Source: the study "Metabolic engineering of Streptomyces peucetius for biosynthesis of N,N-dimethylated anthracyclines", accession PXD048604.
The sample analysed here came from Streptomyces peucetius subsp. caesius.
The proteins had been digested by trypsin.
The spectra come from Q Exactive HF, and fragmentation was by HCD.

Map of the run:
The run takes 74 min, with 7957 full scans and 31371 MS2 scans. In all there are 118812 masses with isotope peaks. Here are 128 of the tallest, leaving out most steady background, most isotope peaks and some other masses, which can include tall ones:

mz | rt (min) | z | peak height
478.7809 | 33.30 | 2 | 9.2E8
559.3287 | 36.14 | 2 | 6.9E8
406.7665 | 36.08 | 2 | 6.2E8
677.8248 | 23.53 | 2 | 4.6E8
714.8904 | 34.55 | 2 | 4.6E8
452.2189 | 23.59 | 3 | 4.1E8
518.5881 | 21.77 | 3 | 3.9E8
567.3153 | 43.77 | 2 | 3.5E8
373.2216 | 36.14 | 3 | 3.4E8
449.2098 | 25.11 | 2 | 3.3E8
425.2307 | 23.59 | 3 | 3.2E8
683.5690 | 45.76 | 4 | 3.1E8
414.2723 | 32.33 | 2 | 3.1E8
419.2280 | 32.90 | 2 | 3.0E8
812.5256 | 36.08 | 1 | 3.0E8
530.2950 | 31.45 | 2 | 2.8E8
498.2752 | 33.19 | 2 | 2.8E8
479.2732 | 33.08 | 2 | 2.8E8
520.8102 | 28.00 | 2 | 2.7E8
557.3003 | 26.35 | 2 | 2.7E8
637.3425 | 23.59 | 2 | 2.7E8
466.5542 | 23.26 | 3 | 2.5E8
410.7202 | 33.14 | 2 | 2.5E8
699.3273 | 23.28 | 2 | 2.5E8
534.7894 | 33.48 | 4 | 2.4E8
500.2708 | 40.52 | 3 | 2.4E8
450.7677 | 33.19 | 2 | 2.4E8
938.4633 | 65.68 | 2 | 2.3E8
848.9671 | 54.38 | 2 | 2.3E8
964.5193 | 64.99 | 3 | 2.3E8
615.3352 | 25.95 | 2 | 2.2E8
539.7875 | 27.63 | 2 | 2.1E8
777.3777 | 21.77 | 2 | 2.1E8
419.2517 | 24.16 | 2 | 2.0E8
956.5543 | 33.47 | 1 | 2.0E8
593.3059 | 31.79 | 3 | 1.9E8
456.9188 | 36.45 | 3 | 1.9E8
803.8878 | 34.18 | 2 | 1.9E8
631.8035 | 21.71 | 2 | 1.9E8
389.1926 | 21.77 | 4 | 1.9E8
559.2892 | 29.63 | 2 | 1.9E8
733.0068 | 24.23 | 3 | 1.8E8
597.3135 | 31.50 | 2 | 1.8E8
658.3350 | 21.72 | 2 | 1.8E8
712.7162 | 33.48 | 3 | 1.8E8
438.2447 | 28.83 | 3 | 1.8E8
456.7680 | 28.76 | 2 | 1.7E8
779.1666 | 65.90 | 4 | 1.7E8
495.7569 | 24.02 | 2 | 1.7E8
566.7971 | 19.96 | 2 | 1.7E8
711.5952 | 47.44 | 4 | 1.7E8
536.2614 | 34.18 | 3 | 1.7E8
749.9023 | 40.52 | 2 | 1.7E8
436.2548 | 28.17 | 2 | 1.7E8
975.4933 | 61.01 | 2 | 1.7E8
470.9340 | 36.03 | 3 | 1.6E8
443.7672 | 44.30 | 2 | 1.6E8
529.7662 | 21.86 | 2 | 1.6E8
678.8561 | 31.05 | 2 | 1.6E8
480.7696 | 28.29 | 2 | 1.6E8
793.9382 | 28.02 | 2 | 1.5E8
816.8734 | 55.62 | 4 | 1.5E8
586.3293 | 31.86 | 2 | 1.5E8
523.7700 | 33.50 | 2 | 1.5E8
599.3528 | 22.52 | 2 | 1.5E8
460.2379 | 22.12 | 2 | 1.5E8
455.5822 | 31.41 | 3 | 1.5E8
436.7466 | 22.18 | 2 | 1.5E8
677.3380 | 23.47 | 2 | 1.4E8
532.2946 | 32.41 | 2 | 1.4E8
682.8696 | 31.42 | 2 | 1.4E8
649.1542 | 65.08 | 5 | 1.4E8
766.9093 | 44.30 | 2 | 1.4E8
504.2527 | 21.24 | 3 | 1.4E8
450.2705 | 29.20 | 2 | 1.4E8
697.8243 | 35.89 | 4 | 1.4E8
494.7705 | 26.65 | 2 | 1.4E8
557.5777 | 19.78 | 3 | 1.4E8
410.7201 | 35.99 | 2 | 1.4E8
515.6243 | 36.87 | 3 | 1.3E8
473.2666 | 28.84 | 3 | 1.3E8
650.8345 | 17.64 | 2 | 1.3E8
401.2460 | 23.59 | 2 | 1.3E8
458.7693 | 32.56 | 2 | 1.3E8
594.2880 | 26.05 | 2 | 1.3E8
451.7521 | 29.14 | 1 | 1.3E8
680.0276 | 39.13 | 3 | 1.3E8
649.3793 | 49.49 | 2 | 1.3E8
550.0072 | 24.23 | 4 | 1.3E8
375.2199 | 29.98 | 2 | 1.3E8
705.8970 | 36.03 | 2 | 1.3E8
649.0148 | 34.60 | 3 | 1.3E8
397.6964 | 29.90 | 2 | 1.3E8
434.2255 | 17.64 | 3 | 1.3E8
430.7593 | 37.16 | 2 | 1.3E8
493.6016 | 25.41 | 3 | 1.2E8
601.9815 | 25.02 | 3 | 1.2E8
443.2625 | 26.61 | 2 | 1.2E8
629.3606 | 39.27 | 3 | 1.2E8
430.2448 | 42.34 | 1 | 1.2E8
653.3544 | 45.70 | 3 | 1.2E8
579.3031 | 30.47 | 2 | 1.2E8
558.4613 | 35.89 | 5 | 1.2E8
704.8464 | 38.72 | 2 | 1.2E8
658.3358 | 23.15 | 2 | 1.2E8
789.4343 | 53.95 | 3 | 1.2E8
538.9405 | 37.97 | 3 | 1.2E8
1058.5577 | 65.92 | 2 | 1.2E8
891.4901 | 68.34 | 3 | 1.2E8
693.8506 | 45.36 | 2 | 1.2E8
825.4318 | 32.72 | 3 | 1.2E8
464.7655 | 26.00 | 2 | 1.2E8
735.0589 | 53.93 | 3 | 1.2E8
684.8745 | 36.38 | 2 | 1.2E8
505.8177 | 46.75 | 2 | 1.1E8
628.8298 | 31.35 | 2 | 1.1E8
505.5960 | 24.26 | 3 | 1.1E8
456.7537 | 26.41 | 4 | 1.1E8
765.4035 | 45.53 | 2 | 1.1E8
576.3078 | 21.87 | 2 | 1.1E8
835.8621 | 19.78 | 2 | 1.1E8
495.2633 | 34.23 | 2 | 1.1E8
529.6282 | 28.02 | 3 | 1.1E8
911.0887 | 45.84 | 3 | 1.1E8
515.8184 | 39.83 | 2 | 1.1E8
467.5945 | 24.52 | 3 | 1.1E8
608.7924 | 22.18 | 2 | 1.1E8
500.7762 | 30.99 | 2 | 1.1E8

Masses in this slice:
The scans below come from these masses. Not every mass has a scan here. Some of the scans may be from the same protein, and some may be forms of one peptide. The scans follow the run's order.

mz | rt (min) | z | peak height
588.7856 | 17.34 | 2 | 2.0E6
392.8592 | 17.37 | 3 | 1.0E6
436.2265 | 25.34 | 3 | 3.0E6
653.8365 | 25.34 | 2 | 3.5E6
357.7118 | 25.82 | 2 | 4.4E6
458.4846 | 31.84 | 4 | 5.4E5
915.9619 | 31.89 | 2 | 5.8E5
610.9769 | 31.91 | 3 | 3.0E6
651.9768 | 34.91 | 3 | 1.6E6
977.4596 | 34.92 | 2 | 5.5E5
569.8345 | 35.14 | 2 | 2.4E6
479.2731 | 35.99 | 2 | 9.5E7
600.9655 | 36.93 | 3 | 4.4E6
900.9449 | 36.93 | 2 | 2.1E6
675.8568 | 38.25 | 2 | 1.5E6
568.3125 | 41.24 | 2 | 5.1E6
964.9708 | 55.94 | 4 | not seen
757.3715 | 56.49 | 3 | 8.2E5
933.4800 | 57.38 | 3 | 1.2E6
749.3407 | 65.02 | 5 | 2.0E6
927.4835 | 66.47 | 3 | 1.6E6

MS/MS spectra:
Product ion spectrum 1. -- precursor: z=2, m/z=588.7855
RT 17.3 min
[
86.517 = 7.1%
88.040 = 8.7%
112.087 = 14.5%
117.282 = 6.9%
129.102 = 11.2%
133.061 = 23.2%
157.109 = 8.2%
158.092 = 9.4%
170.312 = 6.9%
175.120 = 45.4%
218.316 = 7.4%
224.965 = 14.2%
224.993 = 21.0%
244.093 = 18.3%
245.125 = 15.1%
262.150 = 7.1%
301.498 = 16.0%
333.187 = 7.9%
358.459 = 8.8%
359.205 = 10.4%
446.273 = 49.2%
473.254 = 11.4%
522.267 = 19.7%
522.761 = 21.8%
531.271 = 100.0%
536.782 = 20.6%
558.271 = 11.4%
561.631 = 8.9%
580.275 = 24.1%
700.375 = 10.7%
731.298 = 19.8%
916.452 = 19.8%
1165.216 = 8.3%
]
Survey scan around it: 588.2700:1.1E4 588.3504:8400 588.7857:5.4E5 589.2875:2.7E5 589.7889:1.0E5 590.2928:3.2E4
Candidate sequences:
* DQSERDLASR, probability 0.99
Fragment assignments: [(175.120, "y1"), (262.150, "y2"), (333.187, "y3"), (446.273, "y4"), (359.205, "y6++"), (531.271, "y9++"), (244.093, "b2"), (731.298, "b6"), (157.109, "y1-H2O"), (158.092, "y1-NH3"), (245.125, "y2-NH3"), (700.375, "y6-NH3"), (916.452, "y8-NH3"), (522.267, "y9-H2O++"), (522.761, "y9-NH3++"), (88.040, "a1"), (580.275, "precursor-NH3++"), (112.087, "immonium R-NH3")]

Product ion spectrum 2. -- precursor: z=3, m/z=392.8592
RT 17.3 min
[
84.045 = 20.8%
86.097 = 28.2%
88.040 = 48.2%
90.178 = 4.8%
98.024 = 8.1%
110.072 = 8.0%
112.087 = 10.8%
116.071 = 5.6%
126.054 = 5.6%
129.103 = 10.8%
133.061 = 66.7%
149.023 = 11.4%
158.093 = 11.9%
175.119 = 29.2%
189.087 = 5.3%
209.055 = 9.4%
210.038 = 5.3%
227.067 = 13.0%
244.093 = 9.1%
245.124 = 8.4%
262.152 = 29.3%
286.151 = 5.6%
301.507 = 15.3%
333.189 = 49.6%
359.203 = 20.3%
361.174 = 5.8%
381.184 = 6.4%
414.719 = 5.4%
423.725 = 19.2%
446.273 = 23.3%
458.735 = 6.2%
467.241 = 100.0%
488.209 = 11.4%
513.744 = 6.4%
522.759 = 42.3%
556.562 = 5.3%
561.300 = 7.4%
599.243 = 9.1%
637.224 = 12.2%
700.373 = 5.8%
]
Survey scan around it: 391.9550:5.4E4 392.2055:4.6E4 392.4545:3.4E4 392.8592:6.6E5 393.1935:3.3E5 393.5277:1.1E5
Same neutral mass as scan 1, in a different charge state and at about the same time. Shared peaks include that scan's b2, y1, y2, y3, y4 and y6++.
Candidate sequences:
* DQSERDLASR, probability 0.99
Fragment assignments: [(175.119, "y1"), (262.152, "y2"), (333.189, "y3"), (446.273, "y4"), (561.300, "y5"), (359.203, "y6++"), (423.725, "y7++"), (467.241, "y8++"), (244.093, "b2"), (158.093, "y1-NH3"), (245.124, "y2-NH3"), (700.373, "y6-NH3"), (414.719, "y7-H2O++"), (522.759, "y9-NH3++"), (227.067, "b2-NH3"), (599.243, "b5-NH3"), (88.040, "a1"), (286.151, "int(ER)"), (488.209, "int(SERD)"), (84.045, "immonium E-H2O"), (86.097, "immonium L/I"), (112.087, "immonium R-NH3")]

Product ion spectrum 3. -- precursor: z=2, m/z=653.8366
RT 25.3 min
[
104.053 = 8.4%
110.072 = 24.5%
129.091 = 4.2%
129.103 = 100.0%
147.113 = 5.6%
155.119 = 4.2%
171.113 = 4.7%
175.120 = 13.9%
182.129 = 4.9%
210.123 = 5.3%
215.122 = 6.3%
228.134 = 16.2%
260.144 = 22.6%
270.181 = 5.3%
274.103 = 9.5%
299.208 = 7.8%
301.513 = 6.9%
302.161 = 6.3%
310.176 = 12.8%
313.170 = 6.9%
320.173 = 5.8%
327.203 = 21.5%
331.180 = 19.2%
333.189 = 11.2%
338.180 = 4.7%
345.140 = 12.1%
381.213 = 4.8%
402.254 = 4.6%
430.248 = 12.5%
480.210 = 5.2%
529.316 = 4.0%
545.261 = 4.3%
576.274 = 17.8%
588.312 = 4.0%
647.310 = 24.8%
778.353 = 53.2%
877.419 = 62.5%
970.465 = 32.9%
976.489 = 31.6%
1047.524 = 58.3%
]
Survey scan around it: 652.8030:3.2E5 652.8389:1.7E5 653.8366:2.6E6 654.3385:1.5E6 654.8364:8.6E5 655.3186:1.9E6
Candidate sequences:
* MKAVVMAGGEGTR, probability 0.99
Fragment assignments: [(175.120, "y1"), (333.189, "y3"), (576.274, "y6"), (647.310, "y7"), (778.353, "y8"), (877.419, "y9"), (976.489, "y10"), (1047.524, "y11"), (588.312, "y12++"), (260.144, "b2"), (331.180, "b3"), (430.248, "b4"), (529.316, "b5"), (313.170, "b3-H2O"), (402.254, "a4"), (171.113, "int(AV)"), (270.181, "int(AVV)"), (299.208, "int(KAV)"), (345.140, "int(GEGT)"), (104.053, "immonium M")]

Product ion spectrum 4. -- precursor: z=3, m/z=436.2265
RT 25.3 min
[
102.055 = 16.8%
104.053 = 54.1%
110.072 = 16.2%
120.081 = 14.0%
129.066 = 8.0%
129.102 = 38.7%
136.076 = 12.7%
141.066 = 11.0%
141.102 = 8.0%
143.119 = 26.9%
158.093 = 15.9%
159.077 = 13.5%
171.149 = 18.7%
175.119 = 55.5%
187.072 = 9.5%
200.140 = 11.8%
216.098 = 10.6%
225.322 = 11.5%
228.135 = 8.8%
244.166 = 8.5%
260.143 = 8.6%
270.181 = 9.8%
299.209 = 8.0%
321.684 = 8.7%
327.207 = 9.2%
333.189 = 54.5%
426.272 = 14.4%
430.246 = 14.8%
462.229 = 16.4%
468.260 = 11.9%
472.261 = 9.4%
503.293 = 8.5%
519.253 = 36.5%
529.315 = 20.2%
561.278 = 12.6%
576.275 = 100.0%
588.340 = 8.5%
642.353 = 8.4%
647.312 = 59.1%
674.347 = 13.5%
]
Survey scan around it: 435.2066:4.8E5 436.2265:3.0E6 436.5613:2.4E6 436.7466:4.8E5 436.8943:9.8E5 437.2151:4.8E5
Same neutral mass as scan 3, in a different charge state and at about the same time. The peaks in common include scan 3's b2, b4, b5, y1, y3, y6 and y7.
Candidate sequences:
* MKAVVMAGGEGTR, probability 0.98
Fragment assignments: [(175.119, "y1"), (333.189, "y3"), (462.229, "y4"), (519.253, "y5"), (576.275, "y6"), (647.312, "y7"), (260.143, "b2"), (430.246, "b4"), (529.315, "b5"), (158.093, "y1-NH3"), (642.353, "b6-H2O"), (129.066, "int(AG)"), (141.066, "int(GT-H2O)"), (159.077, "int(GT)"), (187.072, "int(GE)"), (200.140, "int(KA)"), (270.181, "int(AVV)"), (299.209, "int(KAV)"), (102.055, "immonium E"), (104.053, "immonium M")]

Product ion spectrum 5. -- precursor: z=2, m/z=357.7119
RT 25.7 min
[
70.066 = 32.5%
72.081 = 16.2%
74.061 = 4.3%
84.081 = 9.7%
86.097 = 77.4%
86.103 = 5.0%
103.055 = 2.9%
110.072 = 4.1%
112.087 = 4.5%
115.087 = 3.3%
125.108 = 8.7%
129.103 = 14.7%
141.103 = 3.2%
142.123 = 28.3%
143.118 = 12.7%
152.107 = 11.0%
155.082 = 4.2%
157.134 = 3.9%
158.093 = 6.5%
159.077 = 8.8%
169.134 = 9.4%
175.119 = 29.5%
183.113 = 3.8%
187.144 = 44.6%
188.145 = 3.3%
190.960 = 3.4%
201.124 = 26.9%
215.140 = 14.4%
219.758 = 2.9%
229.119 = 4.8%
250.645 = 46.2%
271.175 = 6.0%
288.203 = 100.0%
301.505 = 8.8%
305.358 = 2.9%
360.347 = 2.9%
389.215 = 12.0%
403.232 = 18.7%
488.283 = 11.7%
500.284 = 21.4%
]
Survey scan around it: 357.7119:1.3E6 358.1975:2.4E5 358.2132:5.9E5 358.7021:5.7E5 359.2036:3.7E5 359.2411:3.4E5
Candidate sequences: none found

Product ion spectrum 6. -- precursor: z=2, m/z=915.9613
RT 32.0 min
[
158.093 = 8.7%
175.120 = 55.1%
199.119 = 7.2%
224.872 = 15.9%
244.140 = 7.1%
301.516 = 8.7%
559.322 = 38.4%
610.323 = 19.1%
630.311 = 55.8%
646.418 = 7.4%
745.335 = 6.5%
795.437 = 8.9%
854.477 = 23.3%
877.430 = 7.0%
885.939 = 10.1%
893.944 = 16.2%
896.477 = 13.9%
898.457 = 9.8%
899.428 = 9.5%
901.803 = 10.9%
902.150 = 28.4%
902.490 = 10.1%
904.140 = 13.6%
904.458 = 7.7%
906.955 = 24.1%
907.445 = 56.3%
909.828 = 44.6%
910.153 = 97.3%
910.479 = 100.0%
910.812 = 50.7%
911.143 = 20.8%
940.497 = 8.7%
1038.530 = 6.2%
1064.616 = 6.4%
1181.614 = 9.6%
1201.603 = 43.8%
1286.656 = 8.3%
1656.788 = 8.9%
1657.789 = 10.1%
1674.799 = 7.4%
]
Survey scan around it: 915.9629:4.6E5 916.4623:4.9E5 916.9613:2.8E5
Candidate sequences:
* RSPLLSTTTEDGFNHR, probability 0.90
Fragment assignments: [(175.120, "y1"), (630.311, "y5"), (745.335, "y6"), (1674.799, "y15"), (244.140, "b2"), (1201.603, "b11"), (1656.788, "b15"), (158.093, "y1-NH3"), (1657.789, "y15-NH3"), (940.497, "b9-NH3"), (906.955, "precursor-H2O++"), (907.445, "precursor-NH3++")]

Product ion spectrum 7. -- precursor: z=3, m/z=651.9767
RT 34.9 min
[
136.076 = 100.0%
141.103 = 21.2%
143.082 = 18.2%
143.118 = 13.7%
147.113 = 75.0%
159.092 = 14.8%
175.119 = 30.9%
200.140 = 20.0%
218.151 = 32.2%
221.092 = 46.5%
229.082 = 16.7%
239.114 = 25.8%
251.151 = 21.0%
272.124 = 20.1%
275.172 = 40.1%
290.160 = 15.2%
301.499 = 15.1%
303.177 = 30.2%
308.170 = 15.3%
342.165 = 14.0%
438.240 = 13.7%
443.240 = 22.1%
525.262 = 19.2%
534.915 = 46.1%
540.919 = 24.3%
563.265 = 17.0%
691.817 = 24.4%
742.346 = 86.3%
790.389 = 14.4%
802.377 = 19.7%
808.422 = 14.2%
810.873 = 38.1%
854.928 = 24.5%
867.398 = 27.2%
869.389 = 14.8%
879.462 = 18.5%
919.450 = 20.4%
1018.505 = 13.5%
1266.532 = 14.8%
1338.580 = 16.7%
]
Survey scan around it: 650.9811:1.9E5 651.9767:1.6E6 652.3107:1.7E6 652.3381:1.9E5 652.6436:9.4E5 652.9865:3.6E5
Candidate sequences:
* YGLHTAADRWEESYGAK, probability 0.99
Fragment assignments: [(147.113, "y1"), (218.151, "y2"), (275.172, "y3"), (438.240, "y4"), (525.262, "y5"), (563.265, "y9++"), (691.817, "y12++"), (742.346, "y13++"), (810.873, "y14++"), (540.919, "y14+++"), (221.092, "b2"), (200.140, "y2-H2O"), (143.082, "int(AA)"), (239.114, "int(HT)"), (251.151, "int(LH)"), (308.170, "int(GLH)"), (136.076, "immonium Y"), (159.092, "immonium W")]

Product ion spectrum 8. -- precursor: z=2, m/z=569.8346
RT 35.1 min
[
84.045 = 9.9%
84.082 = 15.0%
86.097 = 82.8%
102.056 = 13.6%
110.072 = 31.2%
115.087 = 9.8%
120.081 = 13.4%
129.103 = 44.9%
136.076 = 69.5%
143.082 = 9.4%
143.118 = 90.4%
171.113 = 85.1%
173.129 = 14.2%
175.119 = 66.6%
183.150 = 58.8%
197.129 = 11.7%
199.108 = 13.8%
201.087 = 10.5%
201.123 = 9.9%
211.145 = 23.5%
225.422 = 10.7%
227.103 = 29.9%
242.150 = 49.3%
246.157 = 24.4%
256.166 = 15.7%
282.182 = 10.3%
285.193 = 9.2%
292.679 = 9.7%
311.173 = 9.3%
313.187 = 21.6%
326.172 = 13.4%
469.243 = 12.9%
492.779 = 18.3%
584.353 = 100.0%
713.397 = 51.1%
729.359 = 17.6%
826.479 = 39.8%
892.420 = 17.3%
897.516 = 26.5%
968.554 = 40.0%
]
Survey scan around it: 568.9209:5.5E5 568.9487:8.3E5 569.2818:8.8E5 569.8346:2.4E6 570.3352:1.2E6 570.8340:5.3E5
Candidate sequences:
* AVAAIEPNVVR, probability 0.99
Fragment assignments: [(175.119, "y1"), (584.353, "y5"), (292.679, "y5++"), (713.397, "y6"), (826.479, "y7"), (897.516, "y8"), (968.554, "y9"), (171.113, "b2"), (242.150, "b3"), (313.187, "b4"), (143.118, "a2"), (285.193, "a4"), (115.087, "int(AA-CO)"), (143.082, "int(AA)"), (199.108, "int(EP-CO)"), (227.103, "int(EP)"), (256.166, "int(AAI)"), (311.173, "int(PNV)"), (84.045, "immonium E-H2O"), (86.097, "immonium L/I"), (102.056, "immonium E")]

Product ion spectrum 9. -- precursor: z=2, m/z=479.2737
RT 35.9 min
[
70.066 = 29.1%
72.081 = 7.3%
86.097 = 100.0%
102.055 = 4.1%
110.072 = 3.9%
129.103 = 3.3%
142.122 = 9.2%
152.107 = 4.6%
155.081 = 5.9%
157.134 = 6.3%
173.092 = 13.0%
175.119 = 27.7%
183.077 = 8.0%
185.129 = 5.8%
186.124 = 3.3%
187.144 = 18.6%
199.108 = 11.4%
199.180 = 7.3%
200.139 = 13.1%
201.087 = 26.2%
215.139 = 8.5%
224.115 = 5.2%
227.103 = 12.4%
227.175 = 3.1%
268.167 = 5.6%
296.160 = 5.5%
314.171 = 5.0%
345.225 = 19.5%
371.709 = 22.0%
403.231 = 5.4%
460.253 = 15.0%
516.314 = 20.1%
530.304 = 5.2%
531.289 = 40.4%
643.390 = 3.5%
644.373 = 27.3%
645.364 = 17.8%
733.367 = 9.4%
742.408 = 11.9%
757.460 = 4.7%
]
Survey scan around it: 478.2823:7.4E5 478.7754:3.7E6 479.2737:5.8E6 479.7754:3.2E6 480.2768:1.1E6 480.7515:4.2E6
Candidate sequences:
* EALLDIQR, probability 0.70
Fragment assignments: [(175.119, "y1"), (531.289, "y4"), (644.373, "y5"), (757.460, "y6"), (201.087, "b2"), (314.171, "b3"), (183.077, "b2-H2O"), (296.160, "b3-H2O"), (102.055, "a1"), (173.092, "a2"), (157.134, "int(AL-CO)"), (185.129, "int(AL)"), (199.180, "int(LL-CO)"), (227.175, "int(LL)"), (86.097, "immonium L/I")]

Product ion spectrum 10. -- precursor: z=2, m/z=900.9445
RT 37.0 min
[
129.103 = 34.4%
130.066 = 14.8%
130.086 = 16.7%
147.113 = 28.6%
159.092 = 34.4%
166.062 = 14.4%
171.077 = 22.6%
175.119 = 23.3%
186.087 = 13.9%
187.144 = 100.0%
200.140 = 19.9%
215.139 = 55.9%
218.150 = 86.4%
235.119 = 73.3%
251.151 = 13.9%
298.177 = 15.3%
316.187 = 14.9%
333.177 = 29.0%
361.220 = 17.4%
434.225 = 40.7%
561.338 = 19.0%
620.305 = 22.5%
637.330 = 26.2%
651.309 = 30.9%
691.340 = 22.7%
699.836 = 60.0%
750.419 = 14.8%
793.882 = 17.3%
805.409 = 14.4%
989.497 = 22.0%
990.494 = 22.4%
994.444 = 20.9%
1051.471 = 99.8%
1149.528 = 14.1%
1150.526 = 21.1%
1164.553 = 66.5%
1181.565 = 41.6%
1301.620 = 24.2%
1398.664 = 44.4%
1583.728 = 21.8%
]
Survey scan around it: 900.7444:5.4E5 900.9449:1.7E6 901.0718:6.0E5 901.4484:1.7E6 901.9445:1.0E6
Candidate sequences:
* TITSPHLGSSEAWTDAK, probability 0.99
Fragment assignments: [(147.113, "y1"), (218.150, "y2"), (333.177, "y3"), (434.225, "y4"), (620.305, "y5"), (691.340, "y6"), (994.444, "y9"), (1051.471, "y10"), (1164.553, "y11"), (1301.620, "y12"), (651.309, "y12++"), (1398.664, "y13"), (699.836, "y13++"), (793.882, "y15++"), (215.139, "b2"), (316.187, "b3"), (637.330, "b6"), (750.419, "b7"), (1583.728, "b15"), (129.103, "y1-H2O"), (130.086, "y1-NH3"), (200.140, "y2-H2O"), (298.177, "b3-H2O"), (187.144, "a2"), (235.119, "int(PH)"), (251.151, "int(HL)"), (159.092, "immonium W")]

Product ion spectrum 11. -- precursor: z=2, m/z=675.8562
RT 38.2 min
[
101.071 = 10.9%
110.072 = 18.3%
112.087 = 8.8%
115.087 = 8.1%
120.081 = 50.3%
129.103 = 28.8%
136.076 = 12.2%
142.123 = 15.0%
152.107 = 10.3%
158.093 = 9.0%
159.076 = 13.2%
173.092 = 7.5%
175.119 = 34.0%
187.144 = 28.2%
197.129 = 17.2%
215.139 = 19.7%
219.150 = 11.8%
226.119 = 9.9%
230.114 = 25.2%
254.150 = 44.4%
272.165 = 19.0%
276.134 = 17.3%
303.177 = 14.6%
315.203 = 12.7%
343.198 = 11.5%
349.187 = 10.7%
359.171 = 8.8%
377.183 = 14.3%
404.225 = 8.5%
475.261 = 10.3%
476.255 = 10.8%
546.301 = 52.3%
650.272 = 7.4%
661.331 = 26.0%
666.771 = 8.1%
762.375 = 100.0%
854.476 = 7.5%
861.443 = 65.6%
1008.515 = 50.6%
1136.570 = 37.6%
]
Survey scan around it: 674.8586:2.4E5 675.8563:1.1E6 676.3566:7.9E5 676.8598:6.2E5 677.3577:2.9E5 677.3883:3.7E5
Candidate sequences:
* LTGAFVTDAATAGR, probability 0.99
Protein: FGGY family carbohydrate kinase (OGH68_33250, A0ABY6IFP1)
Fragment assignments: [(175.119, "y1"), (303.177, "y3"), (404.225, "y4"), (475.261, "y5"), (546.301, "y6"), (661.331, "y7"), (762.375, "y8"), (861.443, "y9"), (1008.515, "y10"), (1136.570, "y12"), (215.139, "b2"), (343.198, "b4"), (158.093, "y1-NH3"), (197.129, "b2-H2O"), (254.150, "b3-H2O"), (187.144, "a2"), (315.203, "a4"), (159.076, "int(TG)"), (173.092, "int(AT)"), (230.114, "int(TGA)"), (276.134, "int(GAF)"), (377.183, "int(TGAF)"), (112.087, "immonium R-NH3"), (120.081, "immonium F")]

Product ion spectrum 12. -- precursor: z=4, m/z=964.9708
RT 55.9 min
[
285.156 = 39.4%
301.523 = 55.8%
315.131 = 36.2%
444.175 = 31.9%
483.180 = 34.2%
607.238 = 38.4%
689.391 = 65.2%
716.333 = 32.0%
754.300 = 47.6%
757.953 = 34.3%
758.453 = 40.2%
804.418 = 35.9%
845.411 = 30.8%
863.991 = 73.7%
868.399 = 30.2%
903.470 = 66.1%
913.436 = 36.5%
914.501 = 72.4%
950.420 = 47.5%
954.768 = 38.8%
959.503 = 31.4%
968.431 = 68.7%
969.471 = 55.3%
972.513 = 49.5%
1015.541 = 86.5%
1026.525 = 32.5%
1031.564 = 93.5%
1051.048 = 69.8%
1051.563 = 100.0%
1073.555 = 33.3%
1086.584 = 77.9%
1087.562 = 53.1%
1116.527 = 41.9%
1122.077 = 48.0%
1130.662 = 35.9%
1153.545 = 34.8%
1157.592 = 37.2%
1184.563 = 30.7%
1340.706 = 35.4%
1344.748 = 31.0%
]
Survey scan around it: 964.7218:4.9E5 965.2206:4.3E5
Candidate sequences:
* DAGAEYFLTPSDNC[+57.0215]AAAASDTPDGLTLVKVDSIKDAR picked at isotope +2, probability 0.90
Fragment assignments: [(689.391, "y6"), (804.418, "y7"), (1031.564, "y9"), (1130.662, "y10"), (757.953, "y14++"), (863.991, "y16++"), (914.501, "y17++"), (1015.541, "y19++"), (1051.048, "y20++"), (1086.584, "y21++"), (1122.077, "y22++"), (315.131, "b4"), (444.175, "b5"), (607.238, "b6"), (754.300, "b7"), (968.431, "b9"), (950.420, "b9-H2O"), (285.156, "int(AAAA)"), (758.453, "y14++ isotope")]

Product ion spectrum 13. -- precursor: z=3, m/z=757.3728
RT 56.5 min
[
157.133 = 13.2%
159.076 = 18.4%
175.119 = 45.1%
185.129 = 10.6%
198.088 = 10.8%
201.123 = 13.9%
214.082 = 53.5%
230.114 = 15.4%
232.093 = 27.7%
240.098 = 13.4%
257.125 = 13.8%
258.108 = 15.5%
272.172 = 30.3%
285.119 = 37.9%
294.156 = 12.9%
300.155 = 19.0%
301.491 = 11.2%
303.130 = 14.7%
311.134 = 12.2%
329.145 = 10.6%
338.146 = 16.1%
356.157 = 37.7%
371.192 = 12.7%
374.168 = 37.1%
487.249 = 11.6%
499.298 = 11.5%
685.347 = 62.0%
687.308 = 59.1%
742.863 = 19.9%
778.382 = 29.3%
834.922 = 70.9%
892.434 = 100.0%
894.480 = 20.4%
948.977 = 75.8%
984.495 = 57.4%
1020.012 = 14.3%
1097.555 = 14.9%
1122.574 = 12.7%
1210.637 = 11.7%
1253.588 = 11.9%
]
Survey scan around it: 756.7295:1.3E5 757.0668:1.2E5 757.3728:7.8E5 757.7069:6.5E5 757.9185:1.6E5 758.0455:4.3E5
Candidate sequences:
* SGSAAIDLADVAAGRLDGYYER, probability 0.90
Fragment assignments: [(175.119, "y1"), (687.308, "y5"), (685.347, "y12++"), (742.863, "y13++"), (778.382, "y14++"), (834.922, "y15++"), (892.434, "y16++"), (948.977, "y17++"), (984.495, "y18++"), (1020.012, "y19++"), (232.093, "b3"), (303.130, "b4"), (374.168, "b5"), (487.249, "b6"), (1253.588, "y11-NH3"), (214.082, "b3-H2O"), (285.119, "b4-H2O"), (356.157, "b5-H2O"), (157.133, "int(AI-CO)"), (159.076, "int(SA)"), (185.129, "int(AI)"), (230.114, "int(SAA)"), (300.155, "int(AID)"), (371.192, "int(AAID)")]

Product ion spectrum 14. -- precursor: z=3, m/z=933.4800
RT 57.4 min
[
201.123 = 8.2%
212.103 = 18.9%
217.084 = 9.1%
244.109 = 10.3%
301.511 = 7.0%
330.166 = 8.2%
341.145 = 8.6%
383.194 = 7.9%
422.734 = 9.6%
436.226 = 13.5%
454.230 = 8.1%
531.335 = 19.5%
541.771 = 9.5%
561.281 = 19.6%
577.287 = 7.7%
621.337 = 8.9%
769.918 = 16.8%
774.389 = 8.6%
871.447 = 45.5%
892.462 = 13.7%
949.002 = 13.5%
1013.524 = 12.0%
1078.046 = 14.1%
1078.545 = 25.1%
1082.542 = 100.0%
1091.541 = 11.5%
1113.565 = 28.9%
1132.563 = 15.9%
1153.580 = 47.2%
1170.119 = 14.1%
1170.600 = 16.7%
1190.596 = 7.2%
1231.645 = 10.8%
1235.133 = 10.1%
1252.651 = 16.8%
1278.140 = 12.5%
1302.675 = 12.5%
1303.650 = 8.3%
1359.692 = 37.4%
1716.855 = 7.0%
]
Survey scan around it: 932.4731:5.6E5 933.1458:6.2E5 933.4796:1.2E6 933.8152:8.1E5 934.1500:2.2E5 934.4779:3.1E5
Candidate sequences: not identified

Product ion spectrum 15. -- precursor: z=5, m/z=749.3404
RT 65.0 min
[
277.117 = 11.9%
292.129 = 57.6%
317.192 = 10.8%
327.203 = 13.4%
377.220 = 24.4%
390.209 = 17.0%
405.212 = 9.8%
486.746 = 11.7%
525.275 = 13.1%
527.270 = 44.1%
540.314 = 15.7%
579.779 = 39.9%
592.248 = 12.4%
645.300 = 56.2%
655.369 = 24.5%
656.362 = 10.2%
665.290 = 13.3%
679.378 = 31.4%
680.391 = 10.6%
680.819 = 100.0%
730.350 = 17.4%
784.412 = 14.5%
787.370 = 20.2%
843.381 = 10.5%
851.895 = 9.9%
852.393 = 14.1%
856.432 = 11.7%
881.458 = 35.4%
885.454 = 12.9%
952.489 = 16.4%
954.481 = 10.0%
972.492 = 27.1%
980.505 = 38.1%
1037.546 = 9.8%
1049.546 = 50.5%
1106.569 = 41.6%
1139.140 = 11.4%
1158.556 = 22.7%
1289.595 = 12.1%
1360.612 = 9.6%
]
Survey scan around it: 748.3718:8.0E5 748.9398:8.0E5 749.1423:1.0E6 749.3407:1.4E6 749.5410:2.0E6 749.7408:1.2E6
Candidate sequences:
* YGAIEMLDAMAHDGLTDSFENVAMGESTEKHNTR picked at isotope +2, probability 0.85
Fragment assignments: [(390.209, "y3"), (527.270, "y4"), (655.369, "y5"), (784.412, "y6"), (885.454, "y7"), (972.492, "y8"), (486.746, "y8++"), (1158.556, "y10"), (579.779, "y10++"), (1289.595, "y11"), (645.300, "y11++"), (1360.612, "y12"), (680.819, "y12++"), (730.350, "y13++"), (787.370, "y14++"), (851.895, "y15++"), (292.129, "b3"), (405.212, "b4"), (665.290, "b6"), (954.481, "y8-H2O"), (843.381, "y15-NH3++"), (377.220, "a4"), (277.117, "int(FE)"), (852.393, "y15++ isotope")]

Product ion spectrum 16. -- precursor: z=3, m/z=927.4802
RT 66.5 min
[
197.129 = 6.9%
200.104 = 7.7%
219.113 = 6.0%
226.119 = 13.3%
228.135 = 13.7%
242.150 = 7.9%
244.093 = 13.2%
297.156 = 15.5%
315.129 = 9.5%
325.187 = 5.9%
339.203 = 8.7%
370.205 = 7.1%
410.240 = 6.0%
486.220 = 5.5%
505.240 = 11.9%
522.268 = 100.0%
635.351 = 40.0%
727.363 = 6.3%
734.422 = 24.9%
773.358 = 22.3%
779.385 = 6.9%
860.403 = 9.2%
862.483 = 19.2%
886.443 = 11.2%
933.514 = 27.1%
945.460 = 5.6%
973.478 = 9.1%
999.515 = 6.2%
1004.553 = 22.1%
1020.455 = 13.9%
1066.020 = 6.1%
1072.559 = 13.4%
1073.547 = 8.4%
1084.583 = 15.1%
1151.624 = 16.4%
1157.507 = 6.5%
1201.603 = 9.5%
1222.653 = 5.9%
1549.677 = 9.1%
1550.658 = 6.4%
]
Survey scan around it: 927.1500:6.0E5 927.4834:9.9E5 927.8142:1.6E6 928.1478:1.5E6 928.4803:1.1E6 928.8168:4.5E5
Candidate sequences:
* AGLTSSDIDLVEINEAFAAQVIPSYR picked at isotope +1, probability 0.99
Fragment assignments: [(522.268, "y4"), (635.351, "y5"), (734.422, "y6"), (862.483, "y7"), (933.514, "y8"), (1004.553, "y9"), (1151.624, "y10"), (1222.653, "y11"), (242.150, "b3"), (860.403, "b9"), (973.478, "b10"), (1072.559, "b11"), (1201.603, "b12"), (505.240, "y4-NH3"), (325.187, "b4-H2O"), (727.363, "b8-H2O"), (200.104, "int(AQ)"), (219.113, "int(AF)"), (228.135, "int(IN)"), (244.093, "int(NE)"), (315.129, "int(NEA)"), (486.220, "int(EINE)")]

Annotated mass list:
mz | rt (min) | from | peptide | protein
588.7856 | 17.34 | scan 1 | DQSERDLASR | -
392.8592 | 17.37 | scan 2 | DQSERDLASR | -
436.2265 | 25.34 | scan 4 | MKAVVMAGGEGTR | -
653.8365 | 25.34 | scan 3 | MKAVVMAGGEGTR | -
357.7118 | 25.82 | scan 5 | unassigned | -
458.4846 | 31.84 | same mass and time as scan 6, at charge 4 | RSPLLSTTTEDGFNHR | -
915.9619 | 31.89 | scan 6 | RSPLLSTTTEDGFNHR | -
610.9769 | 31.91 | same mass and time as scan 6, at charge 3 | RSPLLSTTTEDGFNHR | -
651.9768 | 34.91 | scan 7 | YGLHTAADRWEESYGAK | -
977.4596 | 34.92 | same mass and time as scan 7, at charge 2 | YGLHTAADRWEESYGAK | -
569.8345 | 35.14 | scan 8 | AVAAIEPNVVR | -
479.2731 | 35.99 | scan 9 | EALLDIQR (uncertain) | -
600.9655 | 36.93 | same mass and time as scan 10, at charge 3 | TITSPHLGSSEAWTDAK | -
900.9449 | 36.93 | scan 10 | TITSPHLGSSEAWTDAK | -
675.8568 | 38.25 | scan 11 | LTGAFVTDAATAGR | FGGY family carbohydrate kinase (A0ABY6IFP1)
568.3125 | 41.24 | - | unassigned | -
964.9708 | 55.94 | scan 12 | DAGAEYFLTPSDNC[+57.0215]AAAASDTPDGLTLVKVDSIKDAR picked at isotope +2 | -
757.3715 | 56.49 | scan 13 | SGSAAIDLADVAAGRLDGYYER | -
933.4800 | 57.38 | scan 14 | unassigned | -
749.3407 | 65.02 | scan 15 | YGAIEMLDAMAHDGLTDSFENVAMGESTEKHNTR picked at isotope +2 | -
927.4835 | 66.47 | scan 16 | AGLTSSDIDLVEINEAFAAQVIPSYR picked at isotope +1 | -